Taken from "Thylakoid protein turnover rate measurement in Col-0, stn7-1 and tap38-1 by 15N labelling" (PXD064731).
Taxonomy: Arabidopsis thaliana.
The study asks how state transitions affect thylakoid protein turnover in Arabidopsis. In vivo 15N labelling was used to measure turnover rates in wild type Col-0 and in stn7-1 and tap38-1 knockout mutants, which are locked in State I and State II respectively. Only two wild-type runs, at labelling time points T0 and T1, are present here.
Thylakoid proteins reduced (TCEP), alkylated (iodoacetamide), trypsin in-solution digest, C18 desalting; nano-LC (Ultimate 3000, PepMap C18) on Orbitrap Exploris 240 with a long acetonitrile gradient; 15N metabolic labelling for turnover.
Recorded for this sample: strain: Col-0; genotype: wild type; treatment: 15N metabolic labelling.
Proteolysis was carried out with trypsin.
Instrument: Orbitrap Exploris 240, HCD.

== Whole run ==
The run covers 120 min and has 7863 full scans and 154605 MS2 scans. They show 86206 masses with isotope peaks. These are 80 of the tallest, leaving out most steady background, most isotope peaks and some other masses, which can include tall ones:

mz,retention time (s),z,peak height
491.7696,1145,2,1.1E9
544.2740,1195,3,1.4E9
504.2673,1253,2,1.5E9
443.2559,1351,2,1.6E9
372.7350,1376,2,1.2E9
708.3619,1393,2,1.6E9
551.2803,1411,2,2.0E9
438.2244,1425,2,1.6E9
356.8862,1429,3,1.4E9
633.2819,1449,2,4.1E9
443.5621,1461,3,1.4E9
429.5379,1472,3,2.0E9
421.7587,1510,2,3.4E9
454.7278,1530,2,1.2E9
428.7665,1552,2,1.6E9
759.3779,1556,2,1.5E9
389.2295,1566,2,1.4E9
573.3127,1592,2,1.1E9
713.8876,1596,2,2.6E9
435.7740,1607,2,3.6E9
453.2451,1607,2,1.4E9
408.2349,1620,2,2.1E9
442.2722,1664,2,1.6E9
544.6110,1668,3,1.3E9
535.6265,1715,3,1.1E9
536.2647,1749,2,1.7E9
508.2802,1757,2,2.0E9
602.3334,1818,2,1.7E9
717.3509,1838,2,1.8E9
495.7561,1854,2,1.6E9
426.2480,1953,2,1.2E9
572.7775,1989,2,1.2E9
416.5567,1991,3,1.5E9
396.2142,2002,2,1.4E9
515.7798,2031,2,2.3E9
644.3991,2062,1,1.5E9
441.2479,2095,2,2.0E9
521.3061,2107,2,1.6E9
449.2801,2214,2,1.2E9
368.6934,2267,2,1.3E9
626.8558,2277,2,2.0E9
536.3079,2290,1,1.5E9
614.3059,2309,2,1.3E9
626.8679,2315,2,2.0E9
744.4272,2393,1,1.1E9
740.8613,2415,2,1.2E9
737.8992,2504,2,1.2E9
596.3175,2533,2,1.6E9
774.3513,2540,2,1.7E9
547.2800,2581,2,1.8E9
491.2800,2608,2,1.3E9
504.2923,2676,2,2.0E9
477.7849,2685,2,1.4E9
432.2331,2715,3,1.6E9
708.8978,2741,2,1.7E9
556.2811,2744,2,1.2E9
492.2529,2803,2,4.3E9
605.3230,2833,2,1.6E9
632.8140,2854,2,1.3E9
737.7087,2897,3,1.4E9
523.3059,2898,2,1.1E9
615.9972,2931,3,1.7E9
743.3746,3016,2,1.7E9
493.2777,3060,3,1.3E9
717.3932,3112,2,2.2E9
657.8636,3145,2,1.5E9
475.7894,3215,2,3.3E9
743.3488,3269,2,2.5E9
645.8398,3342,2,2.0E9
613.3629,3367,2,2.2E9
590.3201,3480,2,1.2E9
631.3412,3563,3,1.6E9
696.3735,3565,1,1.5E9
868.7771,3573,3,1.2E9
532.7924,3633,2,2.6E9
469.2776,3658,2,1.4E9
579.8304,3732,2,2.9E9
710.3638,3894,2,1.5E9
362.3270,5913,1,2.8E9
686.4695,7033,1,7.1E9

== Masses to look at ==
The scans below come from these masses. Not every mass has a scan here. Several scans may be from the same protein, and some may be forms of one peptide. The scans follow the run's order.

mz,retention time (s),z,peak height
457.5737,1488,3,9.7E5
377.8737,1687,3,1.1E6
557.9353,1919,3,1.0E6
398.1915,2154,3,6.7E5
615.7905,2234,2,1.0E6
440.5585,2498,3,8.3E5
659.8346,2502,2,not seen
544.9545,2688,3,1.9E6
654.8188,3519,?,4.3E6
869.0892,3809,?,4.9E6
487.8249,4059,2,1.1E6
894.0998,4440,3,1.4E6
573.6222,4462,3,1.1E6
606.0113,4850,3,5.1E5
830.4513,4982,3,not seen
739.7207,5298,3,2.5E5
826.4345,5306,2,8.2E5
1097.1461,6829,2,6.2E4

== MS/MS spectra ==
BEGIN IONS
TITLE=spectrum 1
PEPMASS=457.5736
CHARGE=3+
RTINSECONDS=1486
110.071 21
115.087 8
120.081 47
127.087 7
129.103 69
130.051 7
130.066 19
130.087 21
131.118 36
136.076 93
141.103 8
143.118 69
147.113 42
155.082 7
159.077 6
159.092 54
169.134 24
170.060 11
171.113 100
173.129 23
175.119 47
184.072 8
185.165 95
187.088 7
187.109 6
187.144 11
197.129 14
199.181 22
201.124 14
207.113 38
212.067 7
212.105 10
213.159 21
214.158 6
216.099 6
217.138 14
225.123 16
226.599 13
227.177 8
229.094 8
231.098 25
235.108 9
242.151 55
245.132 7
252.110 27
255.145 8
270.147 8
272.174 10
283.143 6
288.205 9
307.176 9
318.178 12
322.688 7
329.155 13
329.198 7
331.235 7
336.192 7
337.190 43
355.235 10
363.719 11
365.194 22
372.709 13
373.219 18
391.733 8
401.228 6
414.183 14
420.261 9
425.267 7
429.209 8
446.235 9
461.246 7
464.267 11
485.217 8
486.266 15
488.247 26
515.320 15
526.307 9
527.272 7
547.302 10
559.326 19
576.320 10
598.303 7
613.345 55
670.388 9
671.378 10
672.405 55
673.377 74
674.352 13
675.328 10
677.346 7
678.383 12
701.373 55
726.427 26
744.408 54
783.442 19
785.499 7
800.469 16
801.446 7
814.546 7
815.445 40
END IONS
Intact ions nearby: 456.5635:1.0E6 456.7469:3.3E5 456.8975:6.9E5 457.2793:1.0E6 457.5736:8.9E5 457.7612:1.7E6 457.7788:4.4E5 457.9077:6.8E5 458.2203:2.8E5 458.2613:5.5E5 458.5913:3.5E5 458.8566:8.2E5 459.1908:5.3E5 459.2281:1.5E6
Fragment ions: 175.119 [y1 +R]; 288.205 [y2 +L]; 425.267 [y3 +H]; 526.307 [y4 +T]; 613.345 [y5 +S]; 307.176 [y5(2+)]; 726.427 [y6 +I]; 363.719 [y6(2+)]; 420.261 [y7(2+) +L]; 229.094 [b2 +NN]; 255.145 [y4-NH3(2+)]; 212.067 [b2-NH3]; 110.071 [Imm-H]
Sequence: NNESSLISTHLR (prob. 0.90)
From: Protein Ycf2 (ycf2-A, P56786)
Probably mixed in: LQLLQGNK (2+), giving 147.113 [y1]; 242.151 [b2]; 318.178 [y3]; 355.235 [b3]; 446.235 [y4]; 559.326 [y5]; 672.405 [y6]; 800.469 [y7]

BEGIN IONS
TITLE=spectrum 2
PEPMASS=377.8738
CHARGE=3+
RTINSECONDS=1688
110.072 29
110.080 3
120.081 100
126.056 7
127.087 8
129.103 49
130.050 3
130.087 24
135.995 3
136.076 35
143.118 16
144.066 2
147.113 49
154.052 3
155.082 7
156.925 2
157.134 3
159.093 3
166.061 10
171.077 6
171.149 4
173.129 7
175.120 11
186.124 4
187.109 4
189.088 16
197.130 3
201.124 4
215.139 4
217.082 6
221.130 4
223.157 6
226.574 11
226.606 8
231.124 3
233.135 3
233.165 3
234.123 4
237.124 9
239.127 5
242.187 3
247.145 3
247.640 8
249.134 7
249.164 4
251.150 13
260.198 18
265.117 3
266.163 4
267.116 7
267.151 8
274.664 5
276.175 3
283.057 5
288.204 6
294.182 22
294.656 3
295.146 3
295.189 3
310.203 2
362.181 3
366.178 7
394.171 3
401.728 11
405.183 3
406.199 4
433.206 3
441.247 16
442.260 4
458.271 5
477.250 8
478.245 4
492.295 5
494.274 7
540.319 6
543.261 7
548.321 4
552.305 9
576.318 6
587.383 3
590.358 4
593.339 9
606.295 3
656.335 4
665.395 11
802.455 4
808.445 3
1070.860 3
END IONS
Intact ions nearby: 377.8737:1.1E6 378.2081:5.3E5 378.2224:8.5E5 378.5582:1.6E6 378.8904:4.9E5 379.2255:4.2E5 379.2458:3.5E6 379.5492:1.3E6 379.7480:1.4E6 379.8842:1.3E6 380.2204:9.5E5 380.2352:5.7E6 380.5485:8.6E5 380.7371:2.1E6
Fragment ions: 147.113 [y1 +K]; 260.198 [y2 +L]; 552.305 [y4 +YE]; 665.395 [y5 +I]; 802.455 [y6 +H]; 401.728 [y6(2+)]; 458.271 [y7(2+) +I]; 217.082 [b2 +SE]; 129.103 [y1-H2O]; 130.087 [y1-NH3]; 242.187 [y2-H2O]; 189.088 [a2]; 406.199 [internal IYE]; 543.261 [internal HIYE]; 110.072 [Imm-H]; 136.076 [Imm-Y]
Sequence: SEIHIYELK (prob. 0.99)
From: Protein Ycf2 (ycf2-A, P56786)

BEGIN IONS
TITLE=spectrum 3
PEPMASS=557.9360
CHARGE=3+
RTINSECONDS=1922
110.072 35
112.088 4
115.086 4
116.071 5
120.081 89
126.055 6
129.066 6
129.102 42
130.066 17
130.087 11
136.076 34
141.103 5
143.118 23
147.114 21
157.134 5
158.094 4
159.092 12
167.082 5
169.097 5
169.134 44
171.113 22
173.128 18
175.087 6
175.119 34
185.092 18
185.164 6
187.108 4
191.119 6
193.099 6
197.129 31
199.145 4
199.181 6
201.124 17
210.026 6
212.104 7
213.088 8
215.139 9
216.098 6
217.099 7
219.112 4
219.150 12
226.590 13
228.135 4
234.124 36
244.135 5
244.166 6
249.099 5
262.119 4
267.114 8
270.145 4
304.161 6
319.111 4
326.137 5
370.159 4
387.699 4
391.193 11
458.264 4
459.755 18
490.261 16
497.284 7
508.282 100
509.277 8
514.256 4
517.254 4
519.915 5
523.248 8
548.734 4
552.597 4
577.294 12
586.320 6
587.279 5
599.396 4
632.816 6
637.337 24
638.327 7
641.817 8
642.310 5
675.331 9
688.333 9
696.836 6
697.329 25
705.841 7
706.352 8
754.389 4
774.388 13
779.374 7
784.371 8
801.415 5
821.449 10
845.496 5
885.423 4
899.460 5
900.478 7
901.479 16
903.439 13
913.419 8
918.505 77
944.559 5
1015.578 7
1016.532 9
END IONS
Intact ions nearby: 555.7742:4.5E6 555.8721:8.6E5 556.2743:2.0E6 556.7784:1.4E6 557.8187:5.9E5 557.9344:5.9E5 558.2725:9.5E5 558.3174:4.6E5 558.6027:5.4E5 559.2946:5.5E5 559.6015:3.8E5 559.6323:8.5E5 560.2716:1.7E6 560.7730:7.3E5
Fragment ions: 175.119 [y1 +R]; 304.161 [y2 +E]; 391.193 [y3 +S]; 490.261 [y4 +V]; 637.337 [y5 +F]; 774.388 [y6 +H]; 387.699 [y6(2+)]; 903.439 [y7 +E]; 1016.532 [y8 +L]; 577.294 [y9(2+) +H]; 641.817 [y10(2+) +E]; 705.841 [y11(2+) +Q]; 779.374 [y12(2+) +F]; 262.119 [b2 +NF]; 158.094 [y1-NH3]; 885.423 [y7-H2O]; 632.816 [y10-H2O(2+)]; 696.836 [y11-H2O(2+)]; 697.329 [y11-NH3(2+)]; 234.124 [a2]; 517.254 [internal HLEH]; 110.072 [Imm-H]; 112.088 [Imm-R-NH3]; 120.081 [Imm-F]
Sequence: NFQEHLEHFVSER (prob. 0.99)
From: Protein Ycf2 (ycf2-A, P56786)

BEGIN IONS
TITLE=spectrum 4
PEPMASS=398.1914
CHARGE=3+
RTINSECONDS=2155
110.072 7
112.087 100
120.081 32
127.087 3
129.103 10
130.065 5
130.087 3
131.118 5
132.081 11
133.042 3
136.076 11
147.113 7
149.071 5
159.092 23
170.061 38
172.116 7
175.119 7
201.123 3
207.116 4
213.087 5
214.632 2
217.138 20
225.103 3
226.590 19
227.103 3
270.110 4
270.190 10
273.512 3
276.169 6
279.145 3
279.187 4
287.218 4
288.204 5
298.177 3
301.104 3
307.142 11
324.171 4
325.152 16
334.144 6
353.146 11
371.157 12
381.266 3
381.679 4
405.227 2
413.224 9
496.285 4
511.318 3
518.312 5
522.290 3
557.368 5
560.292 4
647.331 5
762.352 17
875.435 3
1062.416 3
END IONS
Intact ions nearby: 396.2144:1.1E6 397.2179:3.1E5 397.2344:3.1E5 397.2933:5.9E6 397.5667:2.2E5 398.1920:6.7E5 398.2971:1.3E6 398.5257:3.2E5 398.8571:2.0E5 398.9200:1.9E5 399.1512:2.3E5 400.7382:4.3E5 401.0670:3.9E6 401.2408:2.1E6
Fragment ions: 175.119 [y1 +R]; 276.169 [y2 +T]; 413.224 [y3 +H]; 207.116 [y3(2+)]; 560.292 [y4 +F]; 647.331 [y5 +S]; 324.171 [y5(2+)]; 762.352 [y6 +D]; 381.679 [y6(2+)]; 875.435 [y7 +I]; 110.072 [Imm-H]; 112.087 [Imm-R-NH3]; 120.081 [Imm-F]; 159.092 [Imm-W]
Sequence: WMIDSFHTR (prob. 0.99)
From: Protein Ycf2 (ycf2-A, P56786)

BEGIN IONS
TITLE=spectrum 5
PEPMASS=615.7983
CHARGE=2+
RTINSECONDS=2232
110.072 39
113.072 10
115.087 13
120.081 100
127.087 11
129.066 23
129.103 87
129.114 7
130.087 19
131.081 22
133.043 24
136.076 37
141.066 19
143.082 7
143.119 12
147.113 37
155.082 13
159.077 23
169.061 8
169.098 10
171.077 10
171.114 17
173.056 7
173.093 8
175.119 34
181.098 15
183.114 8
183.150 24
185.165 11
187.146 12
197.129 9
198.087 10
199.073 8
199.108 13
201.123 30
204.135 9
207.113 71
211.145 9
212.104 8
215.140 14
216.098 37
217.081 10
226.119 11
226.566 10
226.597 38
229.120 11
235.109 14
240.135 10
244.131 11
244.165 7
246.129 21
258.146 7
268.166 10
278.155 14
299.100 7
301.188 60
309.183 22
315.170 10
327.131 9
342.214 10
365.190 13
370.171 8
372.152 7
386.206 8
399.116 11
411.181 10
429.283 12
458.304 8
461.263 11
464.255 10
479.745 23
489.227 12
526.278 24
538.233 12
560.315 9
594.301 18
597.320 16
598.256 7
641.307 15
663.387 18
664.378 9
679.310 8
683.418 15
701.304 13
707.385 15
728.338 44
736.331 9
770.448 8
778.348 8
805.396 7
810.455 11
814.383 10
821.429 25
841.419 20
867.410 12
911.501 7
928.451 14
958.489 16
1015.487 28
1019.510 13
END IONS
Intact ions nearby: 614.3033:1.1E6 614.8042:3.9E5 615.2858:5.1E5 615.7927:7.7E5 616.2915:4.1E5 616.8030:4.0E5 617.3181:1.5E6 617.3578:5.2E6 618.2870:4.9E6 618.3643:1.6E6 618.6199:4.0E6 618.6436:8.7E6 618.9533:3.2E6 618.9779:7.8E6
Fragment ions: 175.119 [y1 +R]; 526.278 [y4 +GFF]; 641.307 [y5 +N(deam)]; 728.338 [y6 +S]; 841.419 [y7 +L]; 928.451 [y8 +S]; 1015.487 [y9 +S]; 216.098 [b2 +TN]; 198.087 [b2-H2O]; 199.073 [b2-NH3]; 372.152 [b4-H2O]; 120.081 [Imm-F]; 129.114 [Imm-R]
Sequence: TNSSLSN(deam)GFFR (prob. 0.99)
From: Protein Ycf2 (ycf2-A, P56786)

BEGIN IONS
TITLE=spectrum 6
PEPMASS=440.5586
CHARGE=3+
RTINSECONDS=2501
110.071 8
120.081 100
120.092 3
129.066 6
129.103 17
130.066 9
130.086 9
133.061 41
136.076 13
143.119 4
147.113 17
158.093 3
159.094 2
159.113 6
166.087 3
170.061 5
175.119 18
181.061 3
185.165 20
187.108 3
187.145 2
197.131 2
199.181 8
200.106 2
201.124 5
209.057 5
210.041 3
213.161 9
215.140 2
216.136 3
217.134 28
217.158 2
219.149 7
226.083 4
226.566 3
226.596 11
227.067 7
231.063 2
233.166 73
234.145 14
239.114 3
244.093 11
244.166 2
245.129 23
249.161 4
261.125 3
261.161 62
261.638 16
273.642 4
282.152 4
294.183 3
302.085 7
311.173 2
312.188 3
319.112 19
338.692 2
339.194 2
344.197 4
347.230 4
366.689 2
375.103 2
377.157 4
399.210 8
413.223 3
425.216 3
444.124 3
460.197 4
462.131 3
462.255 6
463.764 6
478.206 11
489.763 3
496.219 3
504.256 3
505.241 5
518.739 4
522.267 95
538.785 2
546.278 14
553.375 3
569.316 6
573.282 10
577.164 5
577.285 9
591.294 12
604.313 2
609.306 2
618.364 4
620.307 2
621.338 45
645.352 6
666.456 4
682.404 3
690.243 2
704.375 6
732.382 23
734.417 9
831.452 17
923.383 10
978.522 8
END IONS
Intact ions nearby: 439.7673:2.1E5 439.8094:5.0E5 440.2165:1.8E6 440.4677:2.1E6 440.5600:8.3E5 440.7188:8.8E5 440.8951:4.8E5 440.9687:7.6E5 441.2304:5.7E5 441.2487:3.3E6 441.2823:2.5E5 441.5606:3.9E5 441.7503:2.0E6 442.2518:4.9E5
Fragment ions: 175.119 [y1 +R]; 399.210 [y3 +SH]; 200.106 [y3(2+)]; 546.278 [y4 +F]; 273.642 [y4(2+)]; 645.352 [y5 +V]; 732.382 [y6 +S]; 366.689 [y6(2+)]; 831.452 [y7 +V]; 978.522 [y8 +F]; 489.763 [y8(2+)]; 244.093 [b2 +DQ]; 158.093 [y1-NH3]; 226.083 [b2-H2O]; 227.067 [b2-NH3]; 344.197 [internal PFV]; 110.071 [Imm-H]; 120.081 [Imm-F]
Sequence: DQPFVSVFSHR as its M+1 isotope (prob. 0.99)
From: Protein Ycf2 (ycf2-A, P56786)

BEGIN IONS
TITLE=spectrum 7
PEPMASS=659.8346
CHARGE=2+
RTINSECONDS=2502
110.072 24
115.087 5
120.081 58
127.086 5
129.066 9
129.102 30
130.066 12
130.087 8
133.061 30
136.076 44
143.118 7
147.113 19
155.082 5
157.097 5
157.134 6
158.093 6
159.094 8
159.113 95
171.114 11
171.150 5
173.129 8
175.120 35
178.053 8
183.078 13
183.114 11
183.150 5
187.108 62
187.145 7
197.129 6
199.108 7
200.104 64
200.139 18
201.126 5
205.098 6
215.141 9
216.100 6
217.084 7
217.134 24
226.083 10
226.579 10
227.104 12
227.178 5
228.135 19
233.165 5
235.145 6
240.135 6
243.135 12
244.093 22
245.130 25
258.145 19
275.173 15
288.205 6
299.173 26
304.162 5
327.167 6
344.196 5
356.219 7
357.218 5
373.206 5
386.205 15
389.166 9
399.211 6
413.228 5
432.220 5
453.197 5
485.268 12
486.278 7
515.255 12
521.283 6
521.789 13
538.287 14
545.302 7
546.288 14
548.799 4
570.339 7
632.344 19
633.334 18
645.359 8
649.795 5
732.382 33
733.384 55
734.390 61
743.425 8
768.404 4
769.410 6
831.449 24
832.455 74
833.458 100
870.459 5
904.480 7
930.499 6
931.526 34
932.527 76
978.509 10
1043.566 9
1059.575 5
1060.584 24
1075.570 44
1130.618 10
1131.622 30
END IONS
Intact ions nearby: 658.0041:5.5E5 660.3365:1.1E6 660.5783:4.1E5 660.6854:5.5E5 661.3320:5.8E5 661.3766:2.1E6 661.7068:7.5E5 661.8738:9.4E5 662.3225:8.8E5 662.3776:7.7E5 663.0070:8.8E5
Fragment ions: 175.120 [y1 +R]; 399.211 [y3 +SH]; 546.288 [y4 +F]; 645.359 [y5 +V]; 732.382 [y6 +S]; 831.449 [y7 +V]; 978.509 [y8 +F]; 1075.570 [y9 +P]; 538.287 [y9(2+)]; 244.093 [b2 +DQ]; 158.093 [y1-NH3]; 226.083 [b2-H2O]; 216.100 [a2]; 110.072 [Imm-H]; 120.081 [Imm-F]
Sequence: DQPFVSVFSHR (prob. 0.99)
From: Protein Ycf2 (ycf2-A, P56786)

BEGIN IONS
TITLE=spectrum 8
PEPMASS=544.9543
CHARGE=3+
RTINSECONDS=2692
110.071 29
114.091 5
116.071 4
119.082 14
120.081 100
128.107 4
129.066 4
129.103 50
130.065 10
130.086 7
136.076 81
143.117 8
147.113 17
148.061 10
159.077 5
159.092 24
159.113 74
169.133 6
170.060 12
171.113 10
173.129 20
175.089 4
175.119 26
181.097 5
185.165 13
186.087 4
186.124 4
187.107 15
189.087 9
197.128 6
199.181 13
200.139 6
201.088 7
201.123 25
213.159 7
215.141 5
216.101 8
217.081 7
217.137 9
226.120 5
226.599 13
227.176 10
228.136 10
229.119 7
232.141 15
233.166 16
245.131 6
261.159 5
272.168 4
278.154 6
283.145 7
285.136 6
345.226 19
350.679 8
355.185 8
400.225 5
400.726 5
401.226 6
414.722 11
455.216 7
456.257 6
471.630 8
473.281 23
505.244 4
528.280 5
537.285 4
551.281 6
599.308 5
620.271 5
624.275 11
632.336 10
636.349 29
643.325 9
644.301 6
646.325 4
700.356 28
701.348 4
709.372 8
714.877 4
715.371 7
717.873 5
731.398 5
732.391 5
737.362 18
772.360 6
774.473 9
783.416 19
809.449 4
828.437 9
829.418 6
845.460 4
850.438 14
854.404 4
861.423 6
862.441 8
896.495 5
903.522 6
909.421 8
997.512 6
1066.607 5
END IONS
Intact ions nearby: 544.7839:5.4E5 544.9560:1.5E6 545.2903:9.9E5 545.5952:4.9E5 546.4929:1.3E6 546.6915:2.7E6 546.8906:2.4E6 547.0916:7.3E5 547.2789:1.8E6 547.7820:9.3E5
Fragment ions: 175.119 [y1 +R]; 232.141 [y2 +G]; 345.226 [y3 +I]; 473.281 [y4 +Q]; 636.349 [y5 +Y]; 783.416 [y6 +F]; 896.495 [y7 +L]; 1066.607 [y9 +GI]; 187.107 [b2 +SV]; 624.275 [b6]; 737.362 [b7 +I]; 850.438 [b8 +L]; 997.512 [b9 +F]; 456.257 [y4-NH3]; 714.877 [y12-H2O(2+)]; 715.371 [y12-NH3(2+)]; 159.113 [a2]; 143.117 [internal GI-CO]; 171.113 [internal GI]; 199.181 [internal IL-CO]; 200.139 [internal VQ-CO]; 227.176 [internal IL]; 228.136 [internal VQ]; 233.166 [internal LF-CO]; 261.159 [internal LF]; 110.071 [Imm-H]; 120.081 [Imm-F]; 136.076 [Imm-Y]
Sequence: SVQDHGILFYQIGR (prob. 0.99)
From: Protein Ycf2 (ycf2-A, P56786)

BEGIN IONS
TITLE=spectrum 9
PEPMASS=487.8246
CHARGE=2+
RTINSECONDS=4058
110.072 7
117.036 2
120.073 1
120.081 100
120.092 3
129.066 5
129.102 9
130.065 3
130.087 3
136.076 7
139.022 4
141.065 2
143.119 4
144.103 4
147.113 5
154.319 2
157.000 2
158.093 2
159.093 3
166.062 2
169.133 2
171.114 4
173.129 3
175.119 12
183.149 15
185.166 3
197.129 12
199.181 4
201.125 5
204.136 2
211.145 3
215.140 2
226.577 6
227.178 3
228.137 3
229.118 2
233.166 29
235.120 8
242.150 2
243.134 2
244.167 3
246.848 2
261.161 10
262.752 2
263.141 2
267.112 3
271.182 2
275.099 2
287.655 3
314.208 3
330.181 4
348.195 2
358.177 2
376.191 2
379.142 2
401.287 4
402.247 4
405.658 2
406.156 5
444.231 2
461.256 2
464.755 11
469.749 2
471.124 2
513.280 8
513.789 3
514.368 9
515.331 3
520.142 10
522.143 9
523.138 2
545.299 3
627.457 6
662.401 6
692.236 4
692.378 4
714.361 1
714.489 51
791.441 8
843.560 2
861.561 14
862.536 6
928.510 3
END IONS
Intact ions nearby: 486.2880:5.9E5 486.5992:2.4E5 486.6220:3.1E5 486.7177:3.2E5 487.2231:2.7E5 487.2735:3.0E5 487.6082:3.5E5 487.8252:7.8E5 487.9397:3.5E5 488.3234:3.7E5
Fragment ions: 175.119 [y1 +R]; 401.287 [y3 +LL]; 514.368 [y4 +L]; 627.457 [y5 +I]; 714.489 [y6 +S]; 861.561 [y7 +F]; 261.161 [b2 +IF]; 348.195 [b3 +S]; 158.093 [y1-NH3]; 330.181 [b3-H2O]; 233.166 [a2]; 173.129 [internal SI-CO]; 199.181 [internal IL-CO]; 201.125 [internal SI]; 227.178 [internal IL]; 314.208 [internal SIL]; 120.081 [Imm-F]
Sequence: IFSILLLR (prob. 0.99)
From: Protein Ycf2 (ycf2-A, P56786)

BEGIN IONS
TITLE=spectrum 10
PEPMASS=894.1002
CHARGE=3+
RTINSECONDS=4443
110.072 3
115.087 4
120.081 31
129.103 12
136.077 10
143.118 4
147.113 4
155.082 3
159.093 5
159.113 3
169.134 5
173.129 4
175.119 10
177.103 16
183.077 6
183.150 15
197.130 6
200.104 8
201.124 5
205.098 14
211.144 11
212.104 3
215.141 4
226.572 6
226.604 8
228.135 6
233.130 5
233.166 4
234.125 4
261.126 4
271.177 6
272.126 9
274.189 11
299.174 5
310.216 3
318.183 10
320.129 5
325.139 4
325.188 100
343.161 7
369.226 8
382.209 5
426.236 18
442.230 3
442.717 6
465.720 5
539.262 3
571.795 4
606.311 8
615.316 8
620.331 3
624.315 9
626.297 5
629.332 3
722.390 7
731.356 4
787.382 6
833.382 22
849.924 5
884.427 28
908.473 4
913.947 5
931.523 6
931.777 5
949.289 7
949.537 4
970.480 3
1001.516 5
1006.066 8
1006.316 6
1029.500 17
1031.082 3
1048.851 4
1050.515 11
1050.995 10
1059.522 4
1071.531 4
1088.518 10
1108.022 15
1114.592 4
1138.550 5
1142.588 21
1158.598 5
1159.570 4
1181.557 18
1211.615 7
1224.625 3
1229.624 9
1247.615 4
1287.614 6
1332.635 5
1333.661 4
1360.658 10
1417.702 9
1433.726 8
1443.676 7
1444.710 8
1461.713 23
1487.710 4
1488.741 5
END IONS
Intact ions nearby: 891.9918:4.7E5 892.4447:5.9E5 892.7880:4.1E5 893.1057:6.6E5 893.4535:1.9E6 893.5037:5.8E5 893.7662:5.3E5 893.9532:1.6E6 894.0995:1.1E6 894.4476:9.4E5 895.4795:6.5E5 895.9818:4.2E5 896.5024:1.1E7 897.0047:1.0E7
Fragment ions: 175.119 [y1 +R]; 624.315 [y6]; 787.382 [y7 +Y]; 884.427 [y8 +P]; 442.717 [y8(2+)]; 1088.518 [y10 +GF]; 1444.710 [y13 +NEL]; 913.947 [y16(2+) +ERP]; 970.480 [y17(2+) +I]; 1050.515 [y18(2+) +C(cam)]; 1108.022 [y19(2+) +D]; 1181.557 [y20(2+) +F]; 205.098 [b2 +GF]; 318.183 [b3 +L]; 1138.550 [b9]; 606.311 [y6-H2O]; 1332.635 [b11-NH3]; 177.103 [a2]; 120.081 [Imm-F]; 136.077 [Imm-Y]
Sequence: GFLFDC(cam)IERPNELGFPYSAGSFR as its M+1 isotope (prob. 0.99)
From: Protein Ycf2 (ycf2-A, P56786)

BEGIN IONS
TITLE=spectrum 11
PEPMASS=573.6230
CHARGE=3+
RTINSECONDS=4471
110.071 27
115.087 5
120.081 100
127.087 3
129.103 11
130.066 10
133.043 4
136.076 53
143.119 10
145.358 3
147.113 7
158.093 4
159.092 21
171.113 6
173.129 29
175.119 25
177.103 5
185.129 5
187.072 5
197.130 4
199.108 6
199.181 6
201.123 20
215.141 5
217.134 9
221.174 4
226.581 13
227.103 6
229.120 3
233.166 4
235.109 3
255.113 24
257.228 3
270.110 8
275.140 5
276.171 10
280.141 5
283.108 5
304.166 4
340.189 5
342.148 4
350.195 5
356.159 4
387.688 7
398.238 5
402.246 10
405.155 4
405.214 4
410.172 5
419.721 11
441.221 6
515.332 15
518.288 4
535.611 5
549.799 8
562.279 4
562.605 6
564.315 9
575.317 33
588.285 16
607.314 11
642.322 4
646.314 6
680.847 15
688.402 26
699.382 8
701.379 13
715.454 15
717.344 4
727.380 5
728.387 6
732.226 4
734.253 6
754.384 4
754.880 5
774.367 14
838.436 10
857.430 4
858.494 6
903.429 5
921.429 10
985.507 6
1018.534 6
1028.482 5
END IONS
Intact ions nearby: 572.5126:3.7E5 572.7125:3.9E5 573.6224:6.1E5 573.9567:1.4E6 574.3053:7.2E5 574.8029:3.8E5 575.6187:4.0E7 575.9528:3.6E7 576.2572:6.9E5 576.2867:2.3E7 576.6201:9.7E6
Fragment ions: 175.119 [y1 +R]; 304.166 [y2 +E]; 441.221 [y3 +H]; 588.285 [y4 +F]; 701.379 [y5 +L]; 838.436 [y6 +H]; 419.721 [y6(2+)]; 985.507 [y7 +F]; 549.799 [y8(2+) +L]; 607.314 [y9(2+) +D]; 680.847 [y10(2+) +F]; 754.384 [y11(2+) +F]; 535.611 [y12(3+) +P]; 158.093 [y1-NH3]; 342.148 [b3-NH3]; 410.172 [internal FFD]; 110.071 [Imm-H]; 120.081 [Imm-F]; 754.880 [y11(2+) M+1]
Sequence: NPFFDLFHLFHER (prob. 0.99)
From: Protein Ycf2 (ycf2-A, P56786)

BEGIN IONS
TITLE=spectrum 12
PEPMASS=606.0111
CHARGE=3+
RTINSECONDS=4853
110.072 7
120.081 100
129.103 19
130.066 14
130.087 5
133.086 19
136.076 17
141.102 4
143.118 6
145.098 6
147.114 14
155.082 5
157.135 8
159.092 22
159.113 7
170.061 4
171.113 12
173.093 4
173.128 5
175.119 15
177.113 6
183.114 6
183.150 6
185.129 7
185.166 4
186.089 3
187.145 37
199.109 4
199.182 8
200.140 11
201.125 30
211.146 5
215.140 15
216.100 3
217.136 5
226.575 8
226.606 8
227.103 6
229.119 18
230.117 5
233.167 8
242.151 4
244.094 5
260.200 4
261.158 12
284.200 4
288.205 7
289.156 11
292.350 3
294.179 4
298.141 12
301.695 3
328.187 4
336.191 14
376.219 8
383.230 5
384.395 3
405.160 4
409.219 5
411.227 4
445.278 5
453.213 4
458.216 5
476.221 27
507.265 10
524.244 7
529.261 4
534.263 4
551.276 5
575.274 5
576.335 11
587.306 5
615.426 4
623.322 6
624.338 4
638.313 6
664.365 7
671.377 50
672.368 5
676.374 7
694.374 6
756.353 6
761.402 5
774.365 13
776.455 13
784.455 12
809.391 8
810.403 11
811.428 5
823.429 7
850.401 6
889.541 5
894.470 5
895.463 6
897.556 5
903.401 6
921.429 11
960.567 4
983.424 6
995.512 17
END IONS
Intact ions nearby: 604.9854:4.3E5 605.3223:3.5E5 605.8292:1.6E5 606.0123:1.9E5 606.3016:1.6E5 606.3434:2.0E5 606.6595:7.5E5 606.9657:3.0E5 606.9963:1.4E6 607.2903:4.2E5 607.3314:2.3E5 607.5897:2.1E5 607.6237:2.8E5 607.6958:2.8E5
Fragment ions: 147.114 [y1 +K]; 376.219 [y3 +TQ]; 576.335 [y5 +SI]; 776.455 [y7 +SI]; 889.541 [y8 +L]; 445.278 [y8(2+)]; 960.567 [y9 +A]; 229.119 [b2 +DL]; 328.187 [b3 +V]; 129.103 [y1-H2O]; 130.087 [y1-NH3]; 201.125 [a2]
Sequence: DLVALTNEALSISITQK (prob. 0.90)
From: Protein Ycf2 (ycf2-A, P56786)
Probably mixed in: WAM(ox)LGAAGFIIPEALNK (3+), giving 261.158 [y2]; 405.160 [b3]; 671.377 [y6]; 774.365 [b8]; 784.455 [y7]; 921.429 [b9]

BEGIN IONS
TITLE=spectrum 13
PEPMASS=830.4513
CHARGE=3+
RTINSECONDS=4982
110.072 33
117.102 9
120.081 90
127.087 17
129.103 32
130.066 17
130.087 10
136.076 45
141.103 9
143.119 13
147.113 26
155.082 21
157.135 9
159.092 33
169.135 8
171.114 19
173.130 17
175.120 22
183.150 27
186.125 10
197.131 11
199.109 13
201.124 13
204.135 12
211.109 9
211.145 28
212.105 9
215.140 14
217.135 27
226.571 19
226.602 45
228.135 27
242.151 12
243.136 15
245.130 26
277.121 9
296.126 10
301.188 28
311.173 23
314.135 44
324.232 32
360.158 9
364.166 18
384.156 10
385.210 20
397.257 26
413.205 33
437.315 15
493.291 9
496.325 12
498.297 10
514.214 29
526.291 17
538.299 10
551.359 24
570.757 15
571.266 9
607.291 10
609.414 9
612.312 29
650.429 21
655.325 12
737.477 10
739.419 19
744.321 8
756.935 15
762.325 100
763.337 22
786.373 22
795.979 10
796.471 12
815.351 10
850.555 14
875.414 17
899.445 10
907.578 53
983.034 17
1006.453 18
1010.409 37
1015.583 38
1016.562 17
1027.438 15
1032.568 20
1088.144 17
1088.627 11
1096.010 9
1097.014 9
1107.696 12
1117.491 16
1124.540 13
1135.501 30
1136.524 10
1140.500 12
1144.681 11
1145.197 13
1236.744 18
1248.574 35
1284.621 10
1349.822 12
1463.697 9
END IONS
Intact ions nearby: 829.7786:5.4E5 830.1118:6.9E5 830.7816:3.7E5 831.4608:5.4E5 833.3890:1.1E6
Fragment ions: 147.113 [y1 +K]; 397.257 [y3 +HL]; 496.325 [y4 +V]; 609.414 [y5 +I]; 737.477 [y6 +Q]; 850.555 [y7 +L]; 907.578 [y8 +G]; 1107.696 [y10 +SI]; 1236.744 [y11 +E]; 1349.822 [y12 +L]; 795.979 [y14(2+) +QL]; 155.082 [b2 +GP]; 384.156 [b4 +ND]; 1027.438 [b9]; 1140.500 [b10 +L]; 129.103 [y1-H2O]; 130.087 [y1-NH3]; 607.291 [b6-H2O]; 1010.409 [b9-NH3]; 127.087 [a2]; 110.072 [Imm-H]
Sequence: GPNDQLC(cam)NQLLESIGLQIVHLK (prob. 0.99)
From: Protein Ycf2 (ycf2-A, P56786)

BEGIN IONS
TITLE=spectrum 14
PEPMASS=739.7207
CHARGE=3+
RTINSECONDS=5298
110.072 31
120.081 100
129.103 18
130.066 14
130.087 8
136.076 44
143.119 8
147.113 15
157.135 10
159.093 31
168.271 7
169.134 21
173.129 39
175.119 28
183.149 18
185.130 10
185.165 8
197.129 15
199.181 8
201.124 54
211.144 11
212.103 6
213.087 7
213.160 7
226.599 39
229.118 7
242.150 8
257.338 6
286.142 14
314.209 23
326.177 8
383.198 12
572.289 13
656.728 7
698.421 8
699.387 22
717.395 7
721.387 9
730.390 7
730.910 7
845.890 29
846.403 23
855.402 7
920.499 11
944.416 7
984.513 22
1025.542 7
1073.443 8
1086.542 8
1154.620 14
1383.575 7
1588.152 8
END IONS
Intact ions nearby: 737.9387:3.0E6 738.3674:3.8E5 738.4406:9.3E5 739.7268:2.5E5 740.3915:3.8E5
Fragment ions: 175.119 [y1 +R]; 572.289 [y4 +SFY]; 944.416 [y7 +ENE]; 1073.443 [y8 +E]; 1383.575 [y10 +FY]; 845.890 [y13(2+) +PPI]; 201.124 [b2 +SL]; 314.209 [b3 +L]; 173.129 [a2]; 183.149 [internal LP-CO]; 185.165 [internal LV-CO]; 211.144 [internal LP]; 213.160 [internal LV]; 120.081 [Imm-F]; 136.076 [Imm-Y]
Sequence: SLLVLPPIFYEENESFYR as its M+1 isotope (prob. 0.90)
From: Protein Ycf2 (ycf2-A, P56786)

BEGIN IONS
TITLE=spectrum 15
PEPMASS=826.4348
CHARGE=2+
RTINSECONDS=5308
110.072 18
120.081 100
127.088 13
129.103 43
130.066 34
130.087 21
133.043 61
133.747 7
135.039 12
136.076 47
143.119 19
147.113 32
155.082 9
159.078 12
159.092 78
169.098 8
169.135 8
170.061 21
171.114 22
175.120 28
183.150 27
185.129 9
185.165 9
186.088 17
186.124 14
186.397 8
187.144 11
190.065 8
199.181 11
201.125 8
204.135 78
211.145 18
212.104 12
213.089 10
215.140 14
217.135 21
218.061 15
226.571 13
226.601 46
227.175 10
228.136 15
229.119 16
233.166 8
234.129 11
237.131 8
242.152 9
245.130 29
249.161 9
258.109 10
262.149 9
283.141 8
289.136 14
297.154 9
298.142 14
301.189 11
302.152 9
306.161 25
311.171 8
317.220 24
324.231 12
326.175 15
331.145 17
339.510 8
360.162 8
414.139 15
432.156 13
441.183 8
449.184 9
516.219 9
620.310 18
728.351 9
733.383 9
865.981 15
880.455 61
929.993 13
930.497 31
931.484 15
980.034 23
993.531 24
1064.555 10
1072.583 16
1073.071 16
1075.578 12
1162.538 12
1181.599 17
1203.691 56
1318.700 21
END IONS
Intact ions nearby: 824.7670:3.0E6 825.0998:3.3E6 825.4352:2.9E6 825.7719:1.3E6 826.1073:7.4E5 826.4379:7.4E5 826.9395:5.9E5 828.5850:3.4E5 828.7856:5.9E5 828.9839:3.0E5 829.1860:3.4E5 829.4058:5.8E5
Fragment ions: 175.120 [y1 +R]; 620.310 [y5]; 733.383 [y6 +L]; 880.455 [y7 +F]; 993.531 [y8 +I]; 1203.691 [y10 +PL]; 1318.700 [y11 +D]; 449.184 [b3 +WFD]; 306.161 [a2]; 324.231 [internal PLI]; 326.175 [internal DPL]; 120.081 [Imm-F]; 159.092 [Imm-W]
Sequence: WFDPLIFLSQTER (prob. 0.99)
From: Protein Ycf2 (ycf2-A, P56786)

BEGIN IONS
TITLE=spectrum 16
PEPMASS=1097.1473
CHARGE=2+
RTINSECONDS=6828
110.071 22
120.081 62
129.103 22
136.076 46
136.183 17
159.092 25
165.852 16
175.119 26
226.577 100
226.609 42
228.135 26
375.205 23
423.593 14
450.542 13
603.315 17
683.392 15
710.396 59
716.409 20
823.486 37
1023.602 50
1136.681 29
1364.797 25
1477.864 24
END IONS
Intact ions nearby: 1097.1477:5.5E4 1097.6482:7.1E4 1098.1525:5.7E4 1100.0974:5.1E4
Fragment ions: 175.119 [y1 +R]; 710.396 [y6]; 823.486 [y7 +I]; 1023.602 [y9 +SI]; 1136.681 [y10 +I]; 1364.797 [y12 +DL]; 1477.864 [y13 +I]; 228.135 [b2 +IN]; 375.205 [b3 +F]; 603.315 [b5 +ID]; 716.409 [b6 +I]; 120.081 [Imm-F]
Sequence: INFIDIIDLISIIPNPINR (prob. 0.99)
From: Protein Ycf2 (ycf2-A, P56786)

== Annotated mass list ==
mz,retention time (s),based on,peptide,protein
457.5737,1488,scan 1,NNESSLISTHLR,ycf2-A
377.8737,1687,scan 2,SEIHIYELK,ycf2-A
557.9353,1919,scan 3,NFQEHLEHFVSER,ycf2-A
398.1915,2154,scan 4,WMIDSFHTR,ycf2-A
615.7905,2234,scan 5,TNSSLSN(deam)GFFR,ycf2-A
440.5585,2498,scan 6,DQPFVSVFSHR as its M+1 isotope,ycf2-A
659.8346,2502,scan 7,DQPFVSVFSHR,ycf2-A
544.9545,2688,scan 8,SVQDHGILFYQIGR,ycf2-A
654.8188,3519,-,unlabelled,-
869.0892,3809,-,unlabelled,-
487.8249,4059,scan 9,IFSILLLR,ycf2-A
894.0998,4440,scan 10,GFLFDC(cam)IERPNELGFPYSAGSFR as its M+1 isotope,ycf2-A
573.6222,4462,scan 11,NPFFDLFHLFHER,ycf2-A
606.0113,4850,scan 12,DLVALTNEALSISITQK,ycf2-A
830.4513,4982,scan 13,GPNDQLC(cam)NQLLESIGLQIVHLK,ycf2-A
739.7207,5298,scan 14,SLLVLPPIFYEENESFYR as its M+1 isotope,ycf2-A
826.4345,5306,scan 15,WFDPLIFLSQTER,ycf2-A
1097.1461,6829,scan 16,INFIDIIDLISIIPNPINR,ycf2-A

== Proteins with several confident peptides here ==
- Scans 1, 2, 3, 4, 5, 6, 7, 8, 9, 10, 11, 12, 13, 14, 15 and 16: 15 peptides of Protein Ycf2 (ycf2-A, P56786). These scans cover residues 57-64, 587-599, 665-682, 791-803, 822-834, 912-942, 978-986, 1332-1343, 1462-1480, 1858-1874, 1900-1913, 2099-2121, 2180-2190 and 2239-2249 of its 2294 residues.